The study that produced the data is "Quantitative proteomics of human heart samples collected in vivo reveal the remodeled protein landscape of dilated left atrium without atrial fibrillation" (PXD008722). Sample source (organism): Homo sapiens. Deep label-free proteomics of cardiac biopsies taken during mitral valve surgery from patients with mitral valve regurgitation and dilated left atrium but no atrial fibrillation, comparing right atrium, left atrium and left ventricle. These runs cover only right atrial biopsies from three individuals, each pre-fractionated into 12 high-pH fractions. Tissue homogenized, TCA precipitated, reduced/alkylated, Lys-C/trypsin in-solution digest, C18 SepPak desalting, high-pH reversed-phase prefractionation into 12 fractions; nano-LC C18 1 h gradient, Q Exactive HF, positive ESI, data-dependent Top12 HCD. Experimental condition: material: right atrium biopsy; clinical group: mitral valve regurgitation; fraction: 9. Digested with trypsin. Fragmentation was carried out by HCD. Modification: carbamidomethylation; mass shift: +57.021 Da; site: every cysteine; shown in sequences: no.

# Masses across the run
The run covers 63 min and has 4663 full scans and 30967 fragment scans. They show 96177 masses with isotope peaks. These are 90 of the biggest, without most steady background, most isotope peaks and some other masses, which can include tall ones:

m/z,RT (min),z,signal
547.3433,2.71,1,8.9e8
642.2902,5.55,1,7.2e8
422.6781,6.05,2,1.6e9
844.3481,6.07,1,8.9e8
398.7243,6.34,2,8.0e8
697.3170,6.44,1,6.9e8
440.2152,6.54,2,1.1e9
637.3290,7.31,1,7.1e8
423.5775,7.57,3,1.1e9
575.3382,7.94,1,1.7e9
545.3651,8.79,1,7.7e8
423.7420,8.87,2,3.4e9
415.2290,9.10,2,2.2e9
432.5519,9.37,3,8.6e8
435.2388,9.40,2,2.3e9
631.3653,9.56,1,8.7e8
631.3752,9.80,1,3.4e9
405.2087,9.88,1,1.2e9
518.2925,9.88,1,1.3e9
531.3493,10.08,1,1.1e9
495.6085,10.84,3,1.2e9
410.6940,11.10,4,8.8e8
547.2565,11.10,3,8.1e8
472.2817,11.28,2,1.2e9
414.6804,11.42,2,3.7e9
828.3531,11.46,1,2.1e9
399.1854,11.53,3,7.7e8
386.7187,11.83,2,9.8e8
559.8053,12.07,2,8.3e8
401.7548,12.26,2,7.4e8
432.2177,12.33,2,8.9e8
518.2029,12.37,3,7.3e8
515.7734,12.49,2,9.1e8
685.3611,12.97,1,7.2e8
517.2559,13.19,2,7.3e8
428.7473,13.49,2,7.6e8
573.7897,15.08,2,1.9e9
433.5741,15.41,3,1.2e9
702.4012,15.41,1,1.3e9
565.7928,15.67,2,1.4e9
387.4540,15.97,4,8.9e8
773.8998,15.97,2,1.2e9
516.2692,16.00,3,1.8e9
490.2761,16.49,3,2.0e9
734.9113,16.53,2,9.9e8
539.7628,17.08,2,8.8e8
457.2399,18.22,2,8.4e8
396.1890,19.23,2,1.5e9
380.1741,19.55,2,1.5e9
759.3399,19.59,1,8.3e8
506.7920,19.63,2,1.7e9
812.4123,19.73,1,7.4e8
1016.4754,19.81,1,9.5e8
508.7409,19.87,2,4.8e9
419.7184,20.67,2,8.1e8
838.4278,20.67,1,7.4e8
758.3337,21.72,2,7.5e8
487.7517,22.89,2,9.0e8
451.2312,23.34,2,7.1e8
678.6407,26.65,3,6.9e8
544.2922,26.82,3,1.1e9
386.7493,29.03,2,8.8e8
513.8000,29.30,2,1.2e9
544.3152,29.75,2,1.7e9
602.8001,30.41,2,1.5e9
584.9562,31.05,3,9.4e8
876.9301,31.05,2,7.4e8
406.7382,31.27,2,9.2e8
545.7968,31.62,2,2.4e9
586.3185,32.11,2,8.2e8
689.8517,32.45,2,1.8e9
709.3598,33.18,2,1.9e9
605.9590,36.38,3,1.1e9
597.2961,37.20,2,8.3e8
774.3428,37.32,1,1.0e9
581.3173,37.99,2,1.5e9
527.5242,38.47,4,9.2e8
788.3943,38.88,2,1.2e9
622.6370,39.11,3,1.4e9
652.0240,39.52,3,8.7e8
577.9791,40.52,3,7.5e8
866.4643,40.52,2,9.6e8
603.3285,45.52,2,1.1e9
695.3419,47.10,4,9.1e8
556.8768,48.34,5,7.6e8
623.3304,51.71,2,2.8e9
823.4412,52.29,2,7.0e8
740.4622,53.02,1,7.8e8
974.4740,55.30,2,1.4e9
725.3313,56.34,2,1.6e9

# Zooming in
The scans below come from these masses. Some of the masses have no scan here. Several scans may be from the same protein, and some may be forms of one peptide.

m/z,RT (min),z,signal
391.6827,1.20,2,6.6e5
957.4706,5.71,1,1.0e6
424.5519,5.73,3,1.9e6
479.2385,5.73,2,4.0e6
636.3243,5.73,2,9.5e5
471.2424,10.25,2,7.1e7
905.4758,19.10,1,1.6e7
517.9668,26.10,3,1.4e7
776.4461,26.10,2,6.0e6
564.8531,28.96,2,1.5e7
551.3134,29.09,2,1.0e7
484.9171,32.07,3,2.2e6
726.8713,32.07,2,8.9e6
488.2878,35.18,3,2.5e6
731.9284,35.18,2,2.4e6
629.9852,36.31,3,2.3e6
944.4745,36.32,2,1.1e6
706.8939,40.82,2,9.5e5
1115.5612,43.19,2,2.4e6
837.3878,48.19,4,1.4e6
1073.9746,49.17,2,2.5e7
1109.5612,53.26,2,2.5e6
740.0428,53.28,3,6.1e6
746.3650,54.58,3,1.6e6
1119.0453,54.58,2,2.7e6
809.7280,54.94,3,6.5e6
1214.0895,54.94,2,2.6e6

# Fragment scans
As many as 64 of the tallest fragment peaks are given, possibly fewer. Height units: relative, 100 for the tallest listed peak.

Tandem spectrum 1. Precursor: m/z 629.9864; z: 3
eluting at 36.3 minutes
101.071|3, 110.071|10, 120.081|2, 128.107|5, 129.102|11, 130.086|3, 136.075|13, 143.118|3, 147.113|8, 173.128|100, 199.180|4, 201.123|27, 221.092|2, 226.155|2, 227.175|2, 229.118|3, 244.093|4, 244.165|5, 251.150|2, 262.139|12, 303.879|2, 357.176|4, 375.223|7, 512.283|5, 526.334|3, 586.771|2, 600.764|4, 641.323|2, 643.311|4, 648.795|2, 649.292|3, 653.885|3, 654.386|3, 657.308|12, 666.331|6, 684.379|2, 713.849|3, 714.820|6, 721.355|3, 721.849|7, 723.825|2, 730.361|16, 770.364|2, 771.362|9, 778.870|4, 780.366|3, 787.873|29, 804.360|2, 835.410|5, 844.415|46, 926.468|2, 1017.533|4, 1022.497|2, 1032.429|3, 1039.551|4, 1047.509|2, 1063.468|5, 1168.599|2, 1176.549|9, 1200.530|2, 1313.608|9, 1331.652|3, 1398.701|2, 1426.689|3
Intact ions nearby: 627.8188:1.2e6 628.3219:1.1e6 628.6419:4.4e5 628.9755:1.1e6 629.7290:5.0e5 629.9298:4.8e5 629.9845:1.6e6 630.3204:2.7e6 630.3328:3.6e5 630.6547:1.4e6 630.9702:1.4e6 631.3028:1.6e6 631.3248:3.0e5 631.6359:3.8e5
Putative peptide: SIIDQYELREEHLDK
Reliability: 0.99
Assignments:
ion	m/z
Imm-Q	101.071
Imm-H	110.071
y1-H2O	129.102
y1-NH3	130.086
Imm-Y	136.075
y1	147.113
a2	173.128
internal-II-CO	199.180
b2	201.123
internal-II	227.175
internal-ID	229.118
internal-DQ	244.093
internal-HL	251.150
y2	262.139
internal-IDQ	357.176
y3	375.223
y4	512.283
y5	641.323
y10 2+	666.331
y11-H2O 2+	721.355
y11-NH3 2+	721.849
y11 2+	730.361
y6	770.364
y12-H2O 2+	778.870
y12 2+	787.873
y13-H2O 2+	835.410
y13 2+	844.415
y7	926.468
y8	1039.551
y9	1168.599
y10	1331.652

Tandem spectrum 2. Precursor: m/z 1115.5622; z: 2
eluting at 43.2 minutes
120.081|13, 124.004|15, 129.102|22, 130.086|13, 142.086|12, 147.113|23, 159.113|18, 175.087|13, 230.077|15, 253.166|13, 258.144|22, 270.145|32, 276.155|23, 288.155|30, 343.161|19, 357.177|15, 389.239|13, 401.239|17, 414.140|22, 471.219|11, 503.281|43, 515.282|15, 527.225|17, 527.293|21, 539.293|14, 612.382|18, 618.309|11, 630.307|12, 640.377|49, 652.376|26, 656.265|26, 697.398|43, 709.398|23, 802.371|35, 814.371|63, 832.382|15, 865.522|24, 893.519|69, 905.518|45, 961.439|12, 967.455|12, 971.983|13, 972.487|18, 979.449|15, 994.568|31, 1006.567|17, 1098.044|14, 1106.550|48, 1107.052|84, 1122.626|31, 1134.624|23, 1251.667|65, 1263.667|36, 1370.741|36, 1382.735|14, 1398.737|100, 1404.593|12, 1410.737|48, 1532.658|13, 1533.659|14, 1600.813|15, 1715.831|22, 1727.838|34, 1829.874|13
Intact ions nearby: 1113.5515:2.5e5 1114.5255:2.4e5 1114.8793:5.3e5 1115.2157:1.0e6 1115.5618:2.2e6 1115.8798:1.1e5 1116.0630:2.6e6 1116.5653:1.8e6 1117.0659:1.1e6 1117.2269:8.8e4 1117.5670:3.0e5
Putative peptide: unassigned

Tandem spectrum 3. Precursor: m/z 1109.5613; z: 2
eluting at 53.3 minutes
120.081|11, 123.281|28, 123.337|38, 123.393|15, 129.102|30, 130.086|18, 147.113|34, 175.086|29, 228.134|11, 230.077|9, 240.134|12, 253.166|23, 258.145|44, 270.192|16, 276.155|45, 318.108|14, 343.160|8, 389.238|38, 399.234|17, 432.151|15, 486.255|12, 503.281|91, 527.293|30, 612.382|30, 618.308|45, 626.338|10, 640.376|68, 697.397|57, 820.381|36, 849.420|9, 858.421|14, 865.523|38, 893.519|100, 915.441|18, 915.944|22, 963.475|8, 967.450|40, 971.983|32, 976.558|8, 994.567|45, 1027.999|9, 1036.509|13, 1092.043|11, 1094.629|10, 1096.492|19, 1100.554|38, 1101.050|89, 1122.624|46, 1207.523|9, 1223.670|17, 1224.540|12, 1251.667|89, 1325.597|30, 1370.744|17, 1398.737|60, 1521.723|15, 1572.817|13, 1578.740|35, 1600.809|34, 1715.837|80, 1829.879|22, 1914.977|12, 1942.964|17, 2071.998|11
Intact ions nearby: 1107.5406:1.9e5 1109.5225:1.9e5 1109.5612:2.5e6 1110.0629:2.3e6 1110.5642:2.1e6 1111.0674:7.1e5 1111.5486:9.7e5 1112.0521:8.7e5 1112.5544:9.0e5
Putative peptide: LREQLGPVTQEFW(+15.99)DNLEK
Reliability: 0.90
Assignments:
ion	m/z
Imm-F	120.081
y1-H2O	129.102
y1-NH3	130.086
y1	147.113
internal-NL	228.134
internal-DN	230.077
b2-NH3	253.166
y2-H2O	258.145
b2	270.192
y2	276.155
internal-W(+15.99)D	318.108
internal-DNL	343.160
y3	389.238
b3	399.234
internal-W(+15.99)DN	432.151
y4-NH3	486.255
y4	503.281
b4	527.293
a5	612.382
y5	618.308
b11 2+	626.338
b5	640.376
b6	697.397
y6	820.381
b14-H2O 2+	849.420
b14 2+	858.421
a8	865.523
b8	893.519
b15 2+	915.441
b15 2+ isotope	915.944
b16-NH3 2+	963.475
y7	967.450
b16 2+	971.983
b9-H2O	976.558
b9	994.567
b17-NH3 2+	1027.999
b17 2+	1036.509
a10	1094.629
y8	1096.492
precursor-H2O 2+	1100.554
precursor-NH3 2+	1101.050
b10	1122.624
y9-NH3	1207.523
a11	1223.670
y9	1224.540
b11	1251.667
y10	1325.597
a12	1370.744
b12	1398.737
y12	1521.723
a13	1572.817
y13	1578.740
b13	1600.809
b14	1715.837
b15	1829.879
a16	1914.977
b16	1942.964
b17	2071.998

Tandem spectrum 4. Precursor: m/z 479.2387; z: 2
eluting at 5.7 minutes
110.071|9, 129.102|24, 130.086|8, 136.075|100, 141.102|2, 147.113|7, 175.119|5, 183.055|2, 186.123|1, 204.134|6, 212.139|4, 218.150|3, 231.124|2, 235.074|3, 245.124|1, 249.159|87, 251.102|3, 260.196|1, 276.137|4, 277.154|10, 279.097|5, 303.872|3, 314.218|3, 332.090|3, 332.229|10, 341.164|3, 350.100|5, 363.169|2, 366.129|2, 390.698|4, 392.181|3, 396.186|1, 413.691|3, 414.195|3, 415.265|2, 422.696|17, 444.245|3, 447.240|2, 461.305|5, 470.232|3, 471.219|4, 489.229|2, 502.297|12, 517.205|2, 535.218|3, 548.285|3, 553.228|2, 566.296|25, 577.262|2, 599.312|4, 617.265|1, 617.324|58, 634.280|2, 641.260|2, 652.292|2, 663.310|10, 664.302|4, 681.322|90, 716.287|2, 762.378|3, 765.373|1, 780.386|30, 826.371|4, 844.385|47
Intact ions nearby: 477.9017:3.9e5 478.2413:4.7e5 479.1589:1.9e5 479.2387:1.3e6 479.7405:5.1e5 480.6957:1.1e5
Putative peptide: LYDSM(+15.99)KGK
Reliability: 0.99
Assignments:
ion	m/z
y1-H2O	129.102
y1-NH3	130.086
Imm-Y	136.075
y1	147.113
y2-H2O	186.123
y2	204.134
internal-SM(+15.99)	235.074
a2	249.159
internal-YD-CO	251.102
internal-M(+15.99)K	276.137
b2	277.154
internal-YD	279.097
y3-H2O	314.218
internal-DSM(+15.99)-H2O	332.090
y3	332.229
y6 2+	341.164
internal-DSM(+15.99)	350.100
internal-SM(+15.99)K	363.169
internal-YDS	366.129
y7-CH4SO 2+	390.698
b3	392.181
y7-H2O 2+	413.691
y7-H2O 2+ isotope	414.195
y4-CH4SO	415.265
y7 2+	422.696
precursor-CH4SO 2+	447.240
precursor-H2O 2+	470.232
y5-CH4SO	502.297
y5-H2O	548.285
y5	566.296
y6-CH4SO	617.324
y6-H2O	663.310
y6	681.322
y7-CH4SO	780.386
y7-H2O	826.371
y7	844.385

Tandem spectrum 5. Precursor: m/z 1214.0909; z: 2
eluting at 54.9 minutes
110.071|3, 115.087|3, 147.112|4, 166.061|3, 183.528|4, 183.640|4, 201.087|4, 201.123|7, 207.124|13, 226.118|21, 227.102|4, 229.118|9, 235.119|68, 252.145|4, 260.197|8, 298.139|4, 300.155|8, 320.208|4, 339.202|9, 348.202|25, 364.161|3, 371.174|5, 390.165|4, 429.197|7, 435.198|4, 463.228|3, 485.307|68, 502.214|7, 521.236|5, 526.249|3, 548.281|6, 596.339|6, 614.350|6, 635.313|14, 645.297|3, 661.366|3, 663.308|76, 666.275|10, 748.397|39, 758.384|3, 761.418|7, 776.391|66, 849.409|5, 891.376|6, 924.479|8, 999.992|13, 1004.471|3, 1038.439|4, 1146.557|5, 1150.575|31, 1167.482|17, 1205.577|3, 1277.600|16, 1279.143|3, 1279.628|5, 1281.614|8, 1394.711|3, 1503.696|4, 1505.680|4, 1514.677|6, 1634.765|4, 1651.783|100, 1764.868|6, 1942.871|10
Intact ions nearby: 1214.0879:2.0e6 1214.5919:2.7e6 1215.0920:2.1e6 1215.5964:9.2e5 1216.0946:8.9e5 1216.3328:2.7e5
Putative peptide: DIAEPHIPCLMPEYFEPQIK
Reliability: 0.99
Assignments:
ion	m/z
Imm-H	110.071
y1	147.112
internal-AE	201.087
a2	201.123
internal-PH-CO	207.124
internal-PQ	226.118
internal-EP	227.102
b2	229.118
internal-PH	235.119
y2	260.197
internal-AEP	298.139
b3	300.155
internal-PQI	339.202
internal-PHI	348.202
internal-EPH	364.161
internal-IPC	371.174
internal-PEY	390.165
b4	429.197
internal-AEPH	435.198
y4	485.307
internal-PCLM	502.214
b5	526.249
y5-H2O	596.339
y5	614.350
a6	635.313
b6-H2O	645.297
b6	663.308
internal-PEYFE	666.275
a7	748.397
b7-H2O	758.384
y6	761.418
b7	776.391
y7	924.479
y16 2+	999.992
b10	1146.557
y9	1150.575
precursor-NH3 2+	1205.577
b11	1277.600
y10	1281.614
y11	1394.711
b13	1503.696
y13-NH3	1634.765
y13	1651.783
y14	1764.868
b16	1942.871

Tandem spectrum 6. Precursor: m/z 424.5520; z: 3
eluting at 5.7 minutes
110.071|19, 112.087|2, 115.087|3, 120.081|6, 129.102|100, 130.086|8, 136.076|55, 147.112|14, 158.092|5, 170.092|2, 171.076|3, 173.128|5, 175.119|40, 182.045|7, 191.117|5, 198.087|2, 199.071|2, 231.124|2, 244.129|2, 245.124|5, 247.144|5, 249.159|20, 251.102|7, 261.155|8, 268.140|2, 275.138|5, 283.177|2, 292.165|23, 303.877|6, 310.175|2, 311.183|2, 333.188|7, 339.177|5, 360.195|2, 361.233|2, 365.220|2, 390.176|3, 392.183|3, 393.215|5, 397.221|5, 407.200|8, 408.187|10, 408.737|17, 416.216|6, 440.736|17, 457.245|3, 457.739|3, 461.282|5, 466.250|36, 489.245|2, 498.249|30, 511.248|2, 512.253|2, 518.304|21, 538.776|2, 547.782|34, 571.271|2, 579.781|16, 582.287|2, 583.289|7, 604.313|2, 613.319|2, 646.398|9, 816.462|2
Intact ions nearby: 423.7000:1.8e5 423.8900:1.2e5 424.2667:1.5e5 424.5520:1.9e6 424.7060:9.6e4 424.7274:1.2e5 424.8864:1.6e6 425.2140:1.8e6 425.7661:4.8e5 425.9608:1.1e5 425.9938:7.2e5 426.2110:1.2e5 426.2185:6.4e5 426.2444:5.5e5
Against scan 4, this peptide measures about 314.17 Da heavier. The peaks in common include that scan's b3. Moved by the same mass, divided by the ion's charge: scan 4's y1 to 461.282 (y4 here), y2 to 518.304 (y5 here), y3 to 646.398 (y6 here), y6 2+ to 498.249 (y9 2+ here), y7 2+ to 579.781 (y10 2+ here).
Putative peptide: LYDSM(+15.99)KGKGTR
Reliability: 0.99
Assignments:
ion	m/z
Imm-R-NH3	112.087
Imm-Y	136.076
y1-NH3	158.092
y1	175.119
a2	249.159
y3	333.188
y7-CH4SO 2+	365.220
b3	392.183
y7 2+	397.221
y8-CH4SO 2+	408.737
y8 2+	440.736
y4	461.282
y9-CH4SO 2+	466.250
y9-H2O 2+	489.245
y9 2+	498.249
y5	518.304
y10-CH4SO 2+	547.782
y10-NH3 2+	571.271
y10 2+	579.781
y6	646.398
y8-CH4SO	816.462

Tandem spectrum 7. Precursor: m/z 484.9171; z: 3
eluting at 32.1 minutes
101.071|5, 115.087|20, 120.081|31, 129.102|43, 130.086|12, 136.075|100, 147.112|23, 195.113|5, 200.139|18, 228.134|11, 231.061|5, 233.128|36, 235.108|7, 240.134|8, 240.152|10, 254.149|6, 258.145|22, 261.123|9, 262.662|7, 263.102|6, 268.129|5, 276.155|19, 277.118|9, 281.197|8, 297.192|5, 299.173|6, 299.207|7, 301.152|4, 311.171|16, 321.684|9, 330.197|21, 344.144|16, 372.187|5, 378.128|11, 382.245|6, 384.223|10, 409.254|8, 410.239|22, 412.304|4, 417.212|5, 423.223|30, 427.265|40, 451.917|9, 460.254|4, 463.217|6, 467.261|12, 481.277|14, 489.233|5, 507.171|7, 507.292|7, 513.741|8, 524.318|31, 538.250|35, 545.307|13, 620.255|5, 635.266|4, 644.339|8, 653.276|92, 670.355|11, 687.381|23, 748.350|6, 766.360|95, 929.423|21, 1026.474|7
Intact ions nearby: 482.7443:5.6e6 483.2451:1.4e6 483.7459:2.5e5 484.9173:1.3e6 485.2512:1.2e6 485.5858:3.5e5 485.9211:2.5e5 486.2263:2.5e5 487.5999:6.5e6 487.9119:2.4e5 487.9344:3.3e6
Putative peptide: AKVQPYLDDFQ(+0.98)K
Reliability: 0.99
Assignments:
ion	m/z
Imm-Q	101.071
Imm-F	120.081
y1-H2O	129.102
y1-NH3	130.086
Imm-Y	136.075
y1	147.112
b2	200.139
internal-VQ	228.134
internal-DD	231.061
internal-PY-CO	233.128
internal-DF-CO	235.108
b5-NH3 2+	254.149
y2-H2O	258.145
internal-PY	261.123
b5 2+	262.662
internal-DF	263.102
y2	276.155
internal-FQ(+0.98)	277.118
b3-H2O	281.197
b3	299.207
internal-LDD	344.144
internal-DDF	378.128
b4-H2O	409.254
b4-NH3	410.239
y3	423.223
b4	427.265
internal-PYLD	489.233
internal-DDFQ(+0.98)	507.171
b5-NH3	507.292
y8 2+	513.741
b5	524.318
y4	538.250
y5-H2O	635.266
y5	653.276
b6-NH3	670.355
b6	687.381
y6-H2O	748.350
y6	766.360
y7	929.423
y8	1026.474

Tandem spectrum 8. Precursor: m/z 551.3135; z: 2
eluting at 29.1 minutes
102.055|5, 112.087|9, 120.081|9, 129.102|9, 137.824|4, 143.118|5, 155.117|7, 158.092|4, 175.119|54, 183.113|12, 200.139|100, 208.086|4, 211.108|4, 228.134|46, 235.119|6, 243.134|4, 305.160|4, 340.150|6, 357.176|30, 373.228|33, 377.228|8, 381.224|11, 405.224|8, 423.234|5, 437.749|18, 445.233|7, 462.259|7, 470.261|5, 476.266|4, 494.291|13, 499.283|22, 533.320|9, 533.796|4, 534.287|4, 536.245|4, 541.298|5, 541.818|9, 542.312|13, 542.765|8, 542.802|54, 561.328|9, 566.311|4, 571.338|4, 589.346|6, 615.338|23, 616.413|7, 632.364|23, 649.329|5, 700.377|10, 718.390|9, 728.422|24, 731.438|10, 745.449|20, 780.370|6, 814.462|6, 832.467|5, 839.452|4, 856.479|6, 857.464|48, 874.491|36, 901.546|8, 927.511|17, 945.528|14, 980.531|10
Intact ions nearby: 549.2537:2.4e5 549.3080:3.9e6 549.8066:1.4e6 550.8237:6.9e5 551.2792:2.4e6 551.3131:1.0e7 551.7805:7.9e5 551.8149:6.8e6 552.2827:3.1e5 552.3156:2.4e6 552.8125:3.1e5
Putative peptide: NIELAVMRR
Reliability: 0.99
Assignments:
ion	m/z
Imm-E	102.055
Imm-R-NH3	112.087
y1-NH3	158.092
y1	175.119
a2	200.139
b2-NH3	211.108
b2	228.134
internal-IE	243.134
b3-NH3	340.150
b3	357.176
y6 2+	373.228
y7 2+	437.749
y3-NH3	445.233
y3	462.259
b4	470.261
y8 2+	494.291
b5	541.298
precursor-H2O 2+	542.312
precursor-NH3 2+	542.802
y4	561.328
y5-NH3	615.338
y5	632.364
y6-NH3	728.422
y6	745.449
y7-H2O	856.479
y7-NH3	857.464
y7	874.491
b8	927.511
Likely interfering peptide: RSYEIMFR/2 at m/z 551.28, with b4 536.245, y4 566.311, b5 649.329, b6 780.370

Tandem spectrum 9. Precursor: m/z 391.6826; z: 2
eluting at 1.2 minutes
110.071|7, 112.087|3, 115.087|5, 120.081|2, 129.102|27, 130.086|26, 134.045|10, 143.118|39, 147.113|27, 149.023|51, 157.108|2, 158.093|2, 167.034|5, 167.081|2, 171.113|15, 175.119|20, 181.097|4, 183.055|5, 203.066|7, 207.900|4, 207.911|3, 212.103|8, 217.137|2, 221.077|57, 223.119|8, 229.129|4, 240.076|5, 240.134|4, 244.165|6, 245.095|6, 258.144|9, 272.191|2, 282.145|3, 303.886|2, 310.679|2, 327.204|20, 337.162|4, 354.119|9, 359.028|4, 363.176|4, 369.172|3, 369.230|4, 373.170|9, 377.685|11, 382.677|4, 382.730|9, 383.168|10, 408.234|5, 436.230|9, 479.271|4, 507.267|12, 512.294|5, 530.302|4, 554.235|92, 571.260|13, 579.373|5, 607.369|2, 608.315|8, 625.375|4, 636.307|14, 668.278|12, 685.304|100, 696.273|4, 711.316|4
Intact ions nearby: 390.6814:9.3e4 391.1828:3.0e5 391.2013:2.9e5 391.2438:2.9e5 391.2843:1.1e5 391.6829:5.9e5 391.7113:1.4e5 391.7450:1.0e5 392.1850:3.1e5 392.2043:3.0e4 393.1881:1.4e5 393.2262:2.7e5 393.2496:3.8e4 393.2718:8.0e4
Putative peptide: no peptide assigned

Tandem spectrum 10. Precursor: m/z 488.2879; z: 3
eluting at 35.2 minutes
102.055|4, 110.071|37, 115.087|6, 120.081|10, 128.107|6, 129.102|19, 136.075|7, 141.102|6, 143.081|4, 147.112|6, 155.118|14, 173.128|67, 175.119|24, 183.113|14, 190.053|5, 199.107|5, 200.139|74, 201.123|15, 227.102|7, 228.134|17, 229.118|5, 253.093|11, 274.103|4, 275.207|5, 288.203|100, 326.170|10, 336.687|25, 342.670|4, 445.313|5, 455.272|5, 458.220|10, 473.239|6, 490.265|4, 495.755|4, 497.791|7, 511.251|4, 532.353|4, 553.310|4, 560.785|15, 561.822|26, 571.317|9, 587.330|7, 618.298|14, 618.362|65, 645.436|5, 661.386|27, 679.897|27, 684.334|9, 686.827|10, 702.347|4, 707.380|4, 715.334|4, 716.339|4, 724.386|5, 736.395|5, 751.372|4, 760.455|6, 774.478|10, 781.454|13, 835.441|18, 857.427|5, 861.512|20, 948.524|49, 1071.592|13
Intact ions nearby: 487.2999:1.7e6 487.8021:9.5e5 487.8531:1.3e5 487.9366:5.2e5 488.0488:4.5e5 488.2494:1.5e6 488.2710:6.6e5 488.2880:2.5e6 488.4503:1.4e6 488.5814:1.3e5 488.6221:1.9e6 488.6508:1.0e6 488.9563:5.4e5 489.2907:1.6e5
Putative peptide: NIIQGRPLPADLR
Reliability: 0.99
Assignments:
ion	m/z
y1	175.119
a2	200.139
b2	228.134
y2	288.203
internal-IQGR	455.272
y9 2+	497.791
y5-H2O	553.310
y10 2+	561.822
y5	571.317
y11 2+	618.362
y7	781.454

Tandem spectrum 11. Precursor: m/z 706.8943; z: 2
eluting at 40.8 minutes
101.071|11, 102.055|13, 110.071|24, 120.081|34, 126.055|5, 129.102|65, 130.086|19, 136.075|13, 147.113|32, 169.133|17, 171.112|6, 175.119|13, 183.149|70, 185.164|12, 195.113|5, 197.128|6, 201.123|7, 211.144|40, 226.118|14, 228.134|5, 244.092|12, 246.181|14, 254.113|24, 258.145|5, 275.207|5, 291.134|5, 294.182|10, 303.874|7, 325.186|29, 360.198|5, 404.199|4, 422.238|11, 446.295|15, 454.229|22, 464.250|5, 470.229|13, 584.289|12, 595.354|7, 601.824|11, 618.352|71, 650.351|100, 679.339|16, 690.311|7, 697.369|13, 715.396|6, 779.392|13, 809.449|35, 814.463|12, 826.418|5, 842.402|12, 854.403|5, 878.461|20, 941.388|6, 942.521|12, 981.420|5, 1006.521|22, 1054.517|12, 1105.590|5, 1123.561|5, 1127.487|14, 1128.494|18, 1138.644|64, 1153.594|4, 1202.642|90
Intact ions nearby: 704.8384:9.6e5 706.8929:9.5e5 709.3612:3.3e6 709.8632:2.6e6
Putative peptide: LPPVQVAM(+15.99)DSLVK
Reliability: 0.99
Assignments:
ion	m/z
Imm-Q	101.071
y1-H2O	129.102
y1-NH3	130.086
y1	147.113
a2	183.149
b2	211.144
y2	246.181
internal-PPV	294.182
internal-PVQ	325.186
internal-PPVQ	422.238
y4	446.295
y11 2+	601.824
y12-CH4SO 2+	618.352
y12 2+	650.351
y7-CH4SO	715.396
y7	779.392
y8-CH4SO	814.463
y8	878.461
y9-CH4SO	942.521
y9	1006.521
b10	1054.517
y10	1105.590
y11-CH4SO	1138.644
y11	1202.642

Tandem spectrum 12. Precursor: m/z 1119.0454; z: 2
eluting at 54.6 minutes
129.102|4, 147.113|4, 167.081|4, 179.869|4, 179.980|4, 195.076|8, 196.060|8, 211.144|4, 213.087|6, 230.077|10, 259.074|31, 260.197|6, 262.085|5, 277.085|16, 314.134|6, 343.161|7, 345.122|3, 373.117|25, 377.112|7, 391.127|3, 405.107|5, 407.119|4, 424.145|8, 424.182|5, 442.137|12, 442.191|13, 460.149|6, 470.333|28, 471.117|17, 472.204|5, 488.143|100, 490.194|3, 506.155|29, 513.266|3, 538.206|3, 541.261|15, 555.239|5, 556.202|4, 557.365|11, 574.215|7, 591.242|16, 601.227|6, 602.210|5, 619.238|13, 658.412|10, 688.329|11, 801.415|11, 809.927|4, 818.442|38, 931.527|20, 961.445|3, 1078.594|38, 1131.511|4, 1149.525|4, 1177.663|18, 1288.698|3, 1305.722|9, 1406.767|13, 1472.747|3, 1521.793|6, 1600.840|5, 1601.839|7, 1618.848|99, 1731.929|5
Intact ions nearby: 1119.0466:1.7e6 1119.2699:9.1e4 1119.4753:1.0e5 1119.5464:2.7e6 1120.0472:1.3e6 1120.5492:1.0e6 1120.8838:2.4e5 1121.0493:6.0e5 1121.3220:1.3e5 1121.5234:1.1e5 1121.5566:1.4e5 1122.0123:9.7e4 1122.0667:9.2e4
Putative peptide: EM(+15.99)NDLPDTQVFICTSPLLK
Reliability: 0.99
Assignments:
ion	m/z
y1-H2O	129.102
y1	147.113
internal-LP	211.144
b2-CH4SO	213.087
internal-ND	230.077
b2-H2O	259.074
y2	260.197
internal-M(+15.99)N	262.085
b2	277.085
internal-PDT	314.134
internal-NDL	343.161
b3-H2O	373.117
internal-M(+15.99)ND	377.112
b3	391.127
internal-PDTQ	442.191
y4	470.333
b4-H2O	488.143
internal-M(+15.99)NDL	490.194
b4	506.155
internal-PDTQV	541.261
b5-CH4SO	555.239
y5	557.365
a5	591.242
b5-H2O	601.227
b5-NH3	602.210
b5	619.238
y6	658.412
internal-PDTQVF	688.329
y7-NH3	801.415
y14 2+	809.927
y7	818.442
y8	931.527
y9	1078.594
y10	1177.663
y11-NH3	1288.698
y11	1305.722
y12	1406.767
y13	1521.793
y14-H2O	1600.840
y14-H2O isotope	1601.839
y14	1618.848
y15	1731.929

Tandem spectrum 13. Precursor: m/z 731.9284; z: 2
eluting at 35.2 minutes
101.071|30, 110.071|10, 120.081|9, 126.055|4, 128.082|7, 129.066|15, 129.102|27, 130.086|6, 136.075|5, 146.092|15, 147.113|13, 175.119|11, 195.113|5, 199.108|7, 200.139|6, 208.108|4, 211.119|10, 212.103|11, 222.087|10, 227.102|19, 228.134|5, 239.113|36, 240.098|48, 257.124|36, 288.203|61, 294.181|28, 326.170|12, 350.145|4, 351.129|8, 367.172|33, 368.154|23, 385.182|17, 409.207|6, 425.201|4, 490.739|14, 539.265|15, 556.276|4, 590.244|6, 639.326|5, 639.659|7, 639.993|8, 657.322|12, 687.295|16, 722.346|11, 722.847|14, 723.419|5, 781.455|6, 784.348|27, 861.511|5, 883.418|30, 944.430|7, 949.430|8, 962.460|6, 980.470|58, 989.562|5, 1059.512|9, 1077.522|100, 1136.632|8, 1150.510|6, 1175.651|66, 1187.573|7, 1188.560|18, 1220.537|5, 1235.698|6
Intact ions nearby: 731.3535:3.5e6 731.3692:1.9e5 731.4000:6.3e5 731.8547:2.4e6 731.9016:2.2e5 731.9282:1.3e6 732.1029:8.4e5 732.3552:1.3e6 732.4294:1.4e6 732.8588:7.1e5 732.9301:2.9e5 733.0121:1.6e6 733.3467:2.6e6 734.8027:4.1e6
Same neutral mass as scan 10, at another charge and at about the same time. The peaks in common include that scan's b2, y1, y2 and y7.
Putative peptide: NIIQGRPLPADLR
Reliability: 0.90
Assignments:
ion	m/z
Imm-Q	101.071
y1	175.119
a2	200.139
b2	228.134
y2	288.203
precursor-NH3 2+	723.419
y7	781.455
b11	1175.651
Likely interfering peptide: QQQPPPETFDFK/2 at m/z 731.35, with y1 147.113, b2 257.124, y2 294.181, b3 385.182, y3 409.207, y4 556.276, y5 657.322, y7 883.418, y8 980.470, y9 1077.522

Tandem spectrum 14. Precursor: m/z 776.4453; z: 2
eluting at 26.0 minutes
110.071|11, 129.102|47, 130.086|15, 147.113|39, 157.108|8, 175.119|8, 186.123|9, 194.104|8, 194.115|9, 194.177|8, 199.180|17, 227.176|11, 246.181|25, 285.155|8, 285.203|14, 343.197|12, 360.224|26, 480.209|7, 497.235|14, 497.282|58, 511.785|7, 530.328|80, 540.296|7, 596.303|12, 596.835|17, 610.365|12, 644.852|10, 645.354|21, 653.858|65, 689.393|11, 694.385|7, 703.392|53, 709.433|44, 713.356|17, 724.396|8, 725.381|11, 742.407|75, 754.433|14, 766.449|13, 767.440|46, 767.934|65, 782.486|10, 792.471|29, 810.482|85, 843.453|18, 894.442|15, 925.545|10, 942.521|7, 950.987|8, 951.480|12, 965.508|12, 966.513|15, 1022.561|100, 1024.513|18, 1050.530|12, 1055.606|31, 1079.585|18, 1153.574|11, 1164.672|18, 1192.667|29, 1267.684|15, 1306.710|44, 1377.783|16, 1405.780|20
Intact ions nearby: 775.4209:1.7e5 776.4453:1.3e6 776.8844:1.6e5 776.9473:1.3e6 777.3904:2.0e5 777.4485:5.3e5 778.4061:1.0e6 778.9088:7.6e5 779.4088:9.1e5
Putative peptide: RKPDIVTPN(+0.98)GLNVK
Reliability: 0.99
Assignments:
ion	m/z
y1-H2O	129.102
y1-NH3	130.086
y1	147.113
y2	246.181
internal-GLN	285.155
b2	285.203
y3-NH3	343.197
y3	360.224
internal-PN(+0.98)GLN	497.235
b4	497.282
b9 2+	511.785
y5	530.328
b10 2+	540.296
internal-PN(+0.98)GLNV	596.303
b11 2+	596.835
b5	610.365
b12-H2O 2+	644.852
y6	645.354
b12 2+	653.858
y13-H2O 2+	689.393
b13-H2O 2+	694.385
b13 2+	703.392
b6	709.433
y7-NH3	725.381
y7	742.407
precursor-H2O 2+	767.440
precursor-NH3 2+	767.934
a7	782.486
b7-H2O	792.471
b7	810.482
y8	843.453
y9	942.521
b9	1022.561
y10	1055.606
b10	1079.585
a11	1164.672
b11	1192.667
y12	1267.684
b12	1306.710
y13-H2O	1377.783
b13	1405.780

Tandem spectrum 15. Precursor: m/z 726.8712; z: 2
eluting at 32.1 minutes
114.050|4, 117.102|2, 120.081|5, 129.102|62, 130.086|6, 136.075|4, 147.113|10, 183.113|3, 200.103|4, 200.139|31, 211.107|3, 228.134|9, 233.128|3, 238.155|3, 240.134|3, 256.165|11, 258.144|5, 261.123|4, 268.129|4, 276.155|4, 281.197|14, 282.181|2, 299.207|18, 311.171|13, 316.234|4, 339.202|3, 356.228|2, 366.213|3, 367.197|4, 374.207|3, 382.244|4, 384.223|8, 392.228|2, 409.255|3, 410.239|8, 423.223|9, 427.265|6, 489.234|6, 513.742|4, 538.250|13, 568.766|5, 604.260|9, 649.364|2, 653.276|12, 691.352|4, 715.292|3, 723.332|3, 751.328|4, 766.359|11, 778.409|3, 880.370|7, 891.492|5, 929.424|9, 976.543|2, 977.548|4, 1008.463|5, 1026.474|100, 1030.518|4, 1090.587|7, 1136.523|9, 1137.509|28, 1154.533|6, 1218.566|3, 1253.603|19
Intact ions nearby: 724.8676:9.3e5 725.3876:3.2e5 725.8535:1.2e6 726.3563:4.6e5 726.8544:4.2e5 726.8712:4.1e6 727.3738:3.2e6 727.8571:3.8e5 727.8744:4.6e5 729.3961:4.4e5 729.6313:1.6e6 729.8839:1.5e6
The same neutral mass as scan 7, in a different charge state and at about the same time. The peaks in common include scan 7's y2, y3, y4, y5, y6, y7, y8 and y8 2+.
Putative peptide: AKVQPYLDDFQ(+0.98)K
Reliability: 0.99
Assignments:
ion	m/z
Imm-F	120.081
y1-H2O	129.102
y1-NH3	130.086
Imm-Y	136.075
y1	147.113
b2-NH3	183.113
b2	200.139
internal-VQ	228.134
internal-PY-CO	233.128
y2-H2O	258.144
internal-PY	261.123
y2	276.155
b3-H2O	281.197
b3-NH3	282.181
b3	299.207
internal-KVQ	356.228
internal-PYL	374.207
b4-H2O	409.255
b4-NH3	410.239
y3	423.223
b4	427.265
internal-PYLD	489.234
y8 2+	513.742
y4	538.250
y9-H2O 2+	568.766
internal-PYLDD	604.260
y5	653.276
y11 2+	691.352
internal-PYLDDF	751.328
y6	766.359
y7	929.424
y8-H2O	1008.463
y8	1026.474
b9	1030.518
y9-H2O	1136.523
y9-NH3	1137.509
y9	1154.533
y10	1253.603

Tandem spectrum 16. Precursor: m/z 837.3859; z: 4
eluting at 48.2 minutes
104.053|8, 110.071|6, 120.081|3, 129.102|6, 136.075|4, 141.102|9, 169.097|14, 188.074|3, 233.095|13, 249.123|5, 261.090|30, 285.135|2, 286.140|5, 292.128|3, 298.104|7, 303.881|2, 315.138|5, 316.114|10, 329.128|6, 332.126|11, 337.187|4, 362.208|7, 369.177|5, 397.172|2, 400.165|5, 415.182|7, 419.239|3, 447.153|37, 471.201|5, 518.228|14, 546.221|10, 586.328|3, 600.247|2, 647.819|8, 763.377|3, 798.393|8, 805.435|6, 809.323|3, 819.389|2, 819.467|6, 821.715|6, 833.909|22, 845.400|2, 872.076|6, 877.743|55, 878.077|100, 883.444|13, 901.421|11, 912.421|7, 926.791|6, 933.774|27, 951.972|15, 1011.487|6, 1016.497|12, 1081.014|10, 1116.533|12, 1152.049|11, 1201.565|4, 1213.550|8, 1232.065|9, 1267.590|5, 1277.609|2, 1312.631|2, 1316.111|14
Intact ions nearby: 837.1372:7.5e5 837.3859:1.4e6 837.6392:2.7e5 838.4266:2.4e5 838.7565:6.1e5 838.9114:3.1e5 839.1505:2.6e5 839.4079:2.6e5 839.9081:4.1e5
Putative peptide: MEADVPAPACAAEEHVAAMVPACEPSRQPPR isolated at M+2
Reliability: 0.99
Assignments:
ion	m/z
Imm-M	104.053
Imm-H	110.071
internal-PA-CO	141.102
internal-PA	169.097
a2	233.095
b2	261.090
internal-ADV	286.140
internal-EAD-H2O	298.104
internal-EAD	316.114
internal-PAC	329.128
b3	332.126
internal-PAPA	337.187
internal-APAC	400.165
internal-EADV	415.182
y7 2+	419.239
b4	447.153
internal-PACAA	471.201
a5	518.228
b5	546.221
internal-PACAAE	600.247
y11 2+	647.819
y14 2+	798.393
y22 3+	821.715
y15 2+	833.909
y23 3+	845.400
y24 3+	877.743
y24 3+ isotope	878.077
y16 2+	883.444
y25 3+	901.421
y26 3+	933.774
y17 2+	951.972
y18 2+	1016.497
y19 2+	1081.014
y20 2+	1116.533
y21 2+	1152.049
y22 2+	1232.065
y23 2+	1267.590
y11-NH3	1277.609
y24 2+	1316.111

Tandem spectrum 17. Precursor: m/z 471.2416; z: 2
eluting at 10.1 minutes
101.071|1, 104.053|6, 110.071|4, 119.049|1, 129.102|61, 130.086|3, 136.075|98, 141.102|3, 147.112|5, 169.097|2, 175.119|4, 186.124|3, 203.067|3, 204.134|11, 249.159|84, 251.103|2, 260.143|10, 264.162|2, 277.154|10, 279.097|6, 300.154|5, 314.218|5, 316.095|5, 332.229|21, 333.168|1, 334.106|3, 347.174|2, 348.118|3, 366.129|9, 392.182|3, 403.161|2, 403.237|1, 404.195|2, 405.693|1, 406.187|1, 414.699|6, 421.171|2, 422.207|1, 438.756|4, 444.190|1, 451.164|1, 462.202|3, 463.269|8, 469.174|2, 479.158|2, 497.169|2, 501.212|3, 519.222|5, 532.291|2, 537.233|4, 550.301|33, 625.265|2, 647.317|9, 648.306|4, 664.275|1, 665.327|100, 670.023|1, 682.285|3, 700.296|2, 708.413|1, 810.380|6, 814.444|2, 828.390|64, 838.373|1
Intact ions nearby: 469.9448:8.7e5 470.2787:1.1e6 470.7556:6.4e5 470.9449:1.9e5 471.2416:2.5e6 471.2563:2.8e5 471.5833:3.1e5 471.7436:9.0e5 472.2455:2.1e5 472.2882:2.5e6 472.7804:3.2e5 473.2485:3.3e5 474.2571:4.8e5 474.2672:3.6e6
Against scan 4, the neutral mass is about 15.99 Da lighter. The peaks in common include that scan's b2, b3, y1, y2 and y3. Shifted by that mass, divided by the ion's charge: that scan's y5 to 550.301, y6 to 665.327, y6 2+ to 333.168, y7 to 828.390, y7 2+ to 414.699.
Putative peptide: LYDSMKGK
Reliability: 0.99
Assignments:
ion	m/z
Imm-M	104.053
y1-H2O	129.102
y1-NH3	130.086
Imm-Y	136.075
y1	147.112
y2-H2O	186.124
internal-DS	203.067
y2	204.134
a2	249.159
internal-YD-CO	251.103
internal-MK	260.143
b2	277.154
internal-YD	279.097
y3-H2O	314.218
internal-DSM-H2O	316.095
y3	332.229
y6 2+	333.168
internal-DSM	334.106
internal-SMK	347.174
internal-YDS-H2O	348.118
internal-YDS	366.129
b3	392.182
internal-SMKG	404.195
y7-H2O 2+	405.693
y7-NH3 2+	406.187
y7 2+	414.699
internal-DSMK	462.202
y4	463.269
internal-YDSM	497.169
y5-H2O	532.291
y5	550.301
y6-H2O	647.317
y6-NH3	648.306
y6	665.327
y7-H2O	810.380
y7	828.390

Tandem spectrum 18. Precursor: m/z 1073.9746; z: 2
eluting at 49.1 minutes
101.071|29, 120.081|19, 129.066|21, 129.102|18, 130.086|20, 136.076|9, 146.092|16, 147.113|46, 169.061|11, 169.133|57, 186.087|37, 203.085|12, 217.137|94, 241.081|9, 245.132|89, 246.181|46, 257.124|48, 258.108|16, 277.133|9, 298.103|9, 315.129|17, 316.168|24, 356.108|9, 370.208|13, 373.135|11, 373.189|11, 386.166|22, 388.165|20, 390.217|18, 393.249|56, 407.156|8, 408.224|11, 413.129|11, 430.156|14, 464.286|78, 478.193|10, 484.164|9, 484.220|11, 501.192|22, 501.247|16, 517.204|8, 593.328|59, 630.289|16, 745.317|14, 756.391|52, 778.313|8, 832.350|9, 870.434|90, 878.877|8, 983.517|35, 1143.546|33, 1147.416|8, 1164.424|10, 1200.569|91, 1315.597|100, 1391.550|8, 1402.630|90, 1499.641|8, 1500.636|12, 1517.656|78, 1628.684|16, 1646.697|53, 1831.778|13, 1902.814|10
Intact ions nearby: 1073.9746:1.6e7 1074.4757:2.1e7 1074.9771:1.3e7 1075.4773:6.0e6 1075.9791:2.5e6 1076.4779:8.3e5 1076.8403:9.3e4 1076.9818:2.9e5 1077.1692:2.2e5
Putative peptide: none found

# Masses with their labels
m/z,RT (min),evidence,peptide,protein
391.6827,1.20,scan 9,unassigned,-
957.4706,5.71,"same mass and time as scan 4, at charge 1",LYDSM(+15.99)KGK,ANXA2 (or a close relative)
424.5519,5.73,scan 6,LYDSM(+15.99)KGKGTR,ANXA2 (or a close relative)
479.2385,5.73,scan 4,LYDSM(+15.99)KGK,ANXA2 (or a close relative)
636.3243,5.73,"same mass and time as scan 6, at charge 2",LYDSM(+15.99)KGKGTR,ANXA2 (or a close relative)
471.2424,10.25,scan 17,LYDSMKGK,ANXA2 (or a close relative)
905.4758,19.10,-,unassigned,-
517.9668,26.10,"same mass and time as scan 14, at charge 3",RKPDIVTPN(+0.98)GLNVK,GYS1
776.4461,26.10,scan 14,RKPDIVTPN(+0.98)GLNVK,GYS1
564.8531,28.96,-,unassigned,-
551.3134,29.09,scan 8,NIELAVMRR,PSMA7
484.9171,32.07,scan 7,AKVQPYLDDFQ(+0.98)K,APOA1
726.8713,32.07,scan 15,AKVQPYLDDFQ(+0.98)K,APOA1
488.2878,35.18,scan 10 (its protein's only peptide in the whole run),NIIQGRPLPADLR,TBC1D23 (rests on one peptide)
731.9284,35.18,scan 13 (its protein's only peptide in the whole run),NIIQGRPLPADLR,TBC1D23 (rests on one peptide)
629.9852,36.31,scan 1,SIIDQYELREEHLDK,TXLNB
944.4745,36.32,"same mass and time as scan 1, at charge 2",SIIDQYELREEHLDK,TXLNB
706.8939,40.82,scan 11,LPPVQVAM(+15.99)DSLVK,ADHFE1
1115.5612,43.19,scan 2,unassigned,-
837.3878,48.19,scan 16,MEADVPAPACAAEEHVAAMVPACEPSRQPPR isolated at M+2,TXLNB
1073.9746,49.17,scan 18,unassigned,-
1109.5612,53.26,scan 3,LREQLGPVTQEFW(+15.99)DNLEK,APOA1
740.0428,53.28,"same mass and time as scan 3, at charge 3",LREQLGPVTQEFW(+15.99)DNLEK,APOA1
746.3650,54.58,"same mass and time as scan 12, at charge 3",EM(+15.99)NDLPDTQVFICTSPLLK,NT5C
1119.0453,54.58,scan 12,EM(+15.99)NDLPDTQVFICTSPLLK,NT5C
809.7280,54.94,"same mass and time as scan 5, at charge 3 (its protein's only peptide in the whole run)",DIAEPHIPCLMPEYFEPQIK,PTCD3 (rests on one peptide)
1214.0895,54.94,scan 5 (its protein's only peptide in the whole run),DIAEPHIPCLMPEYFEPQIK,PTCD3 (rests on one peptide)

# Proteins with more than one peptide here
- Scans 1 and 16: 2 peptides of Beta-taxilin (TXLNB, Q8N3L3). These scans cover residues 284-298 and 626-656 of its 684 residues.
- Scans 3, 7 and 15: 2 peptides of Apolipoprotein A-I (APOA1, P02647). These scans cover residues 84-101 and 119-130 of its 267 residues.
- Scans 4, 6 and 17: 2 peptides of Annexin A2 (ANXA2, P07355). These scans cover residues 274-284 of its 339 residues. Each could also come from a close relative.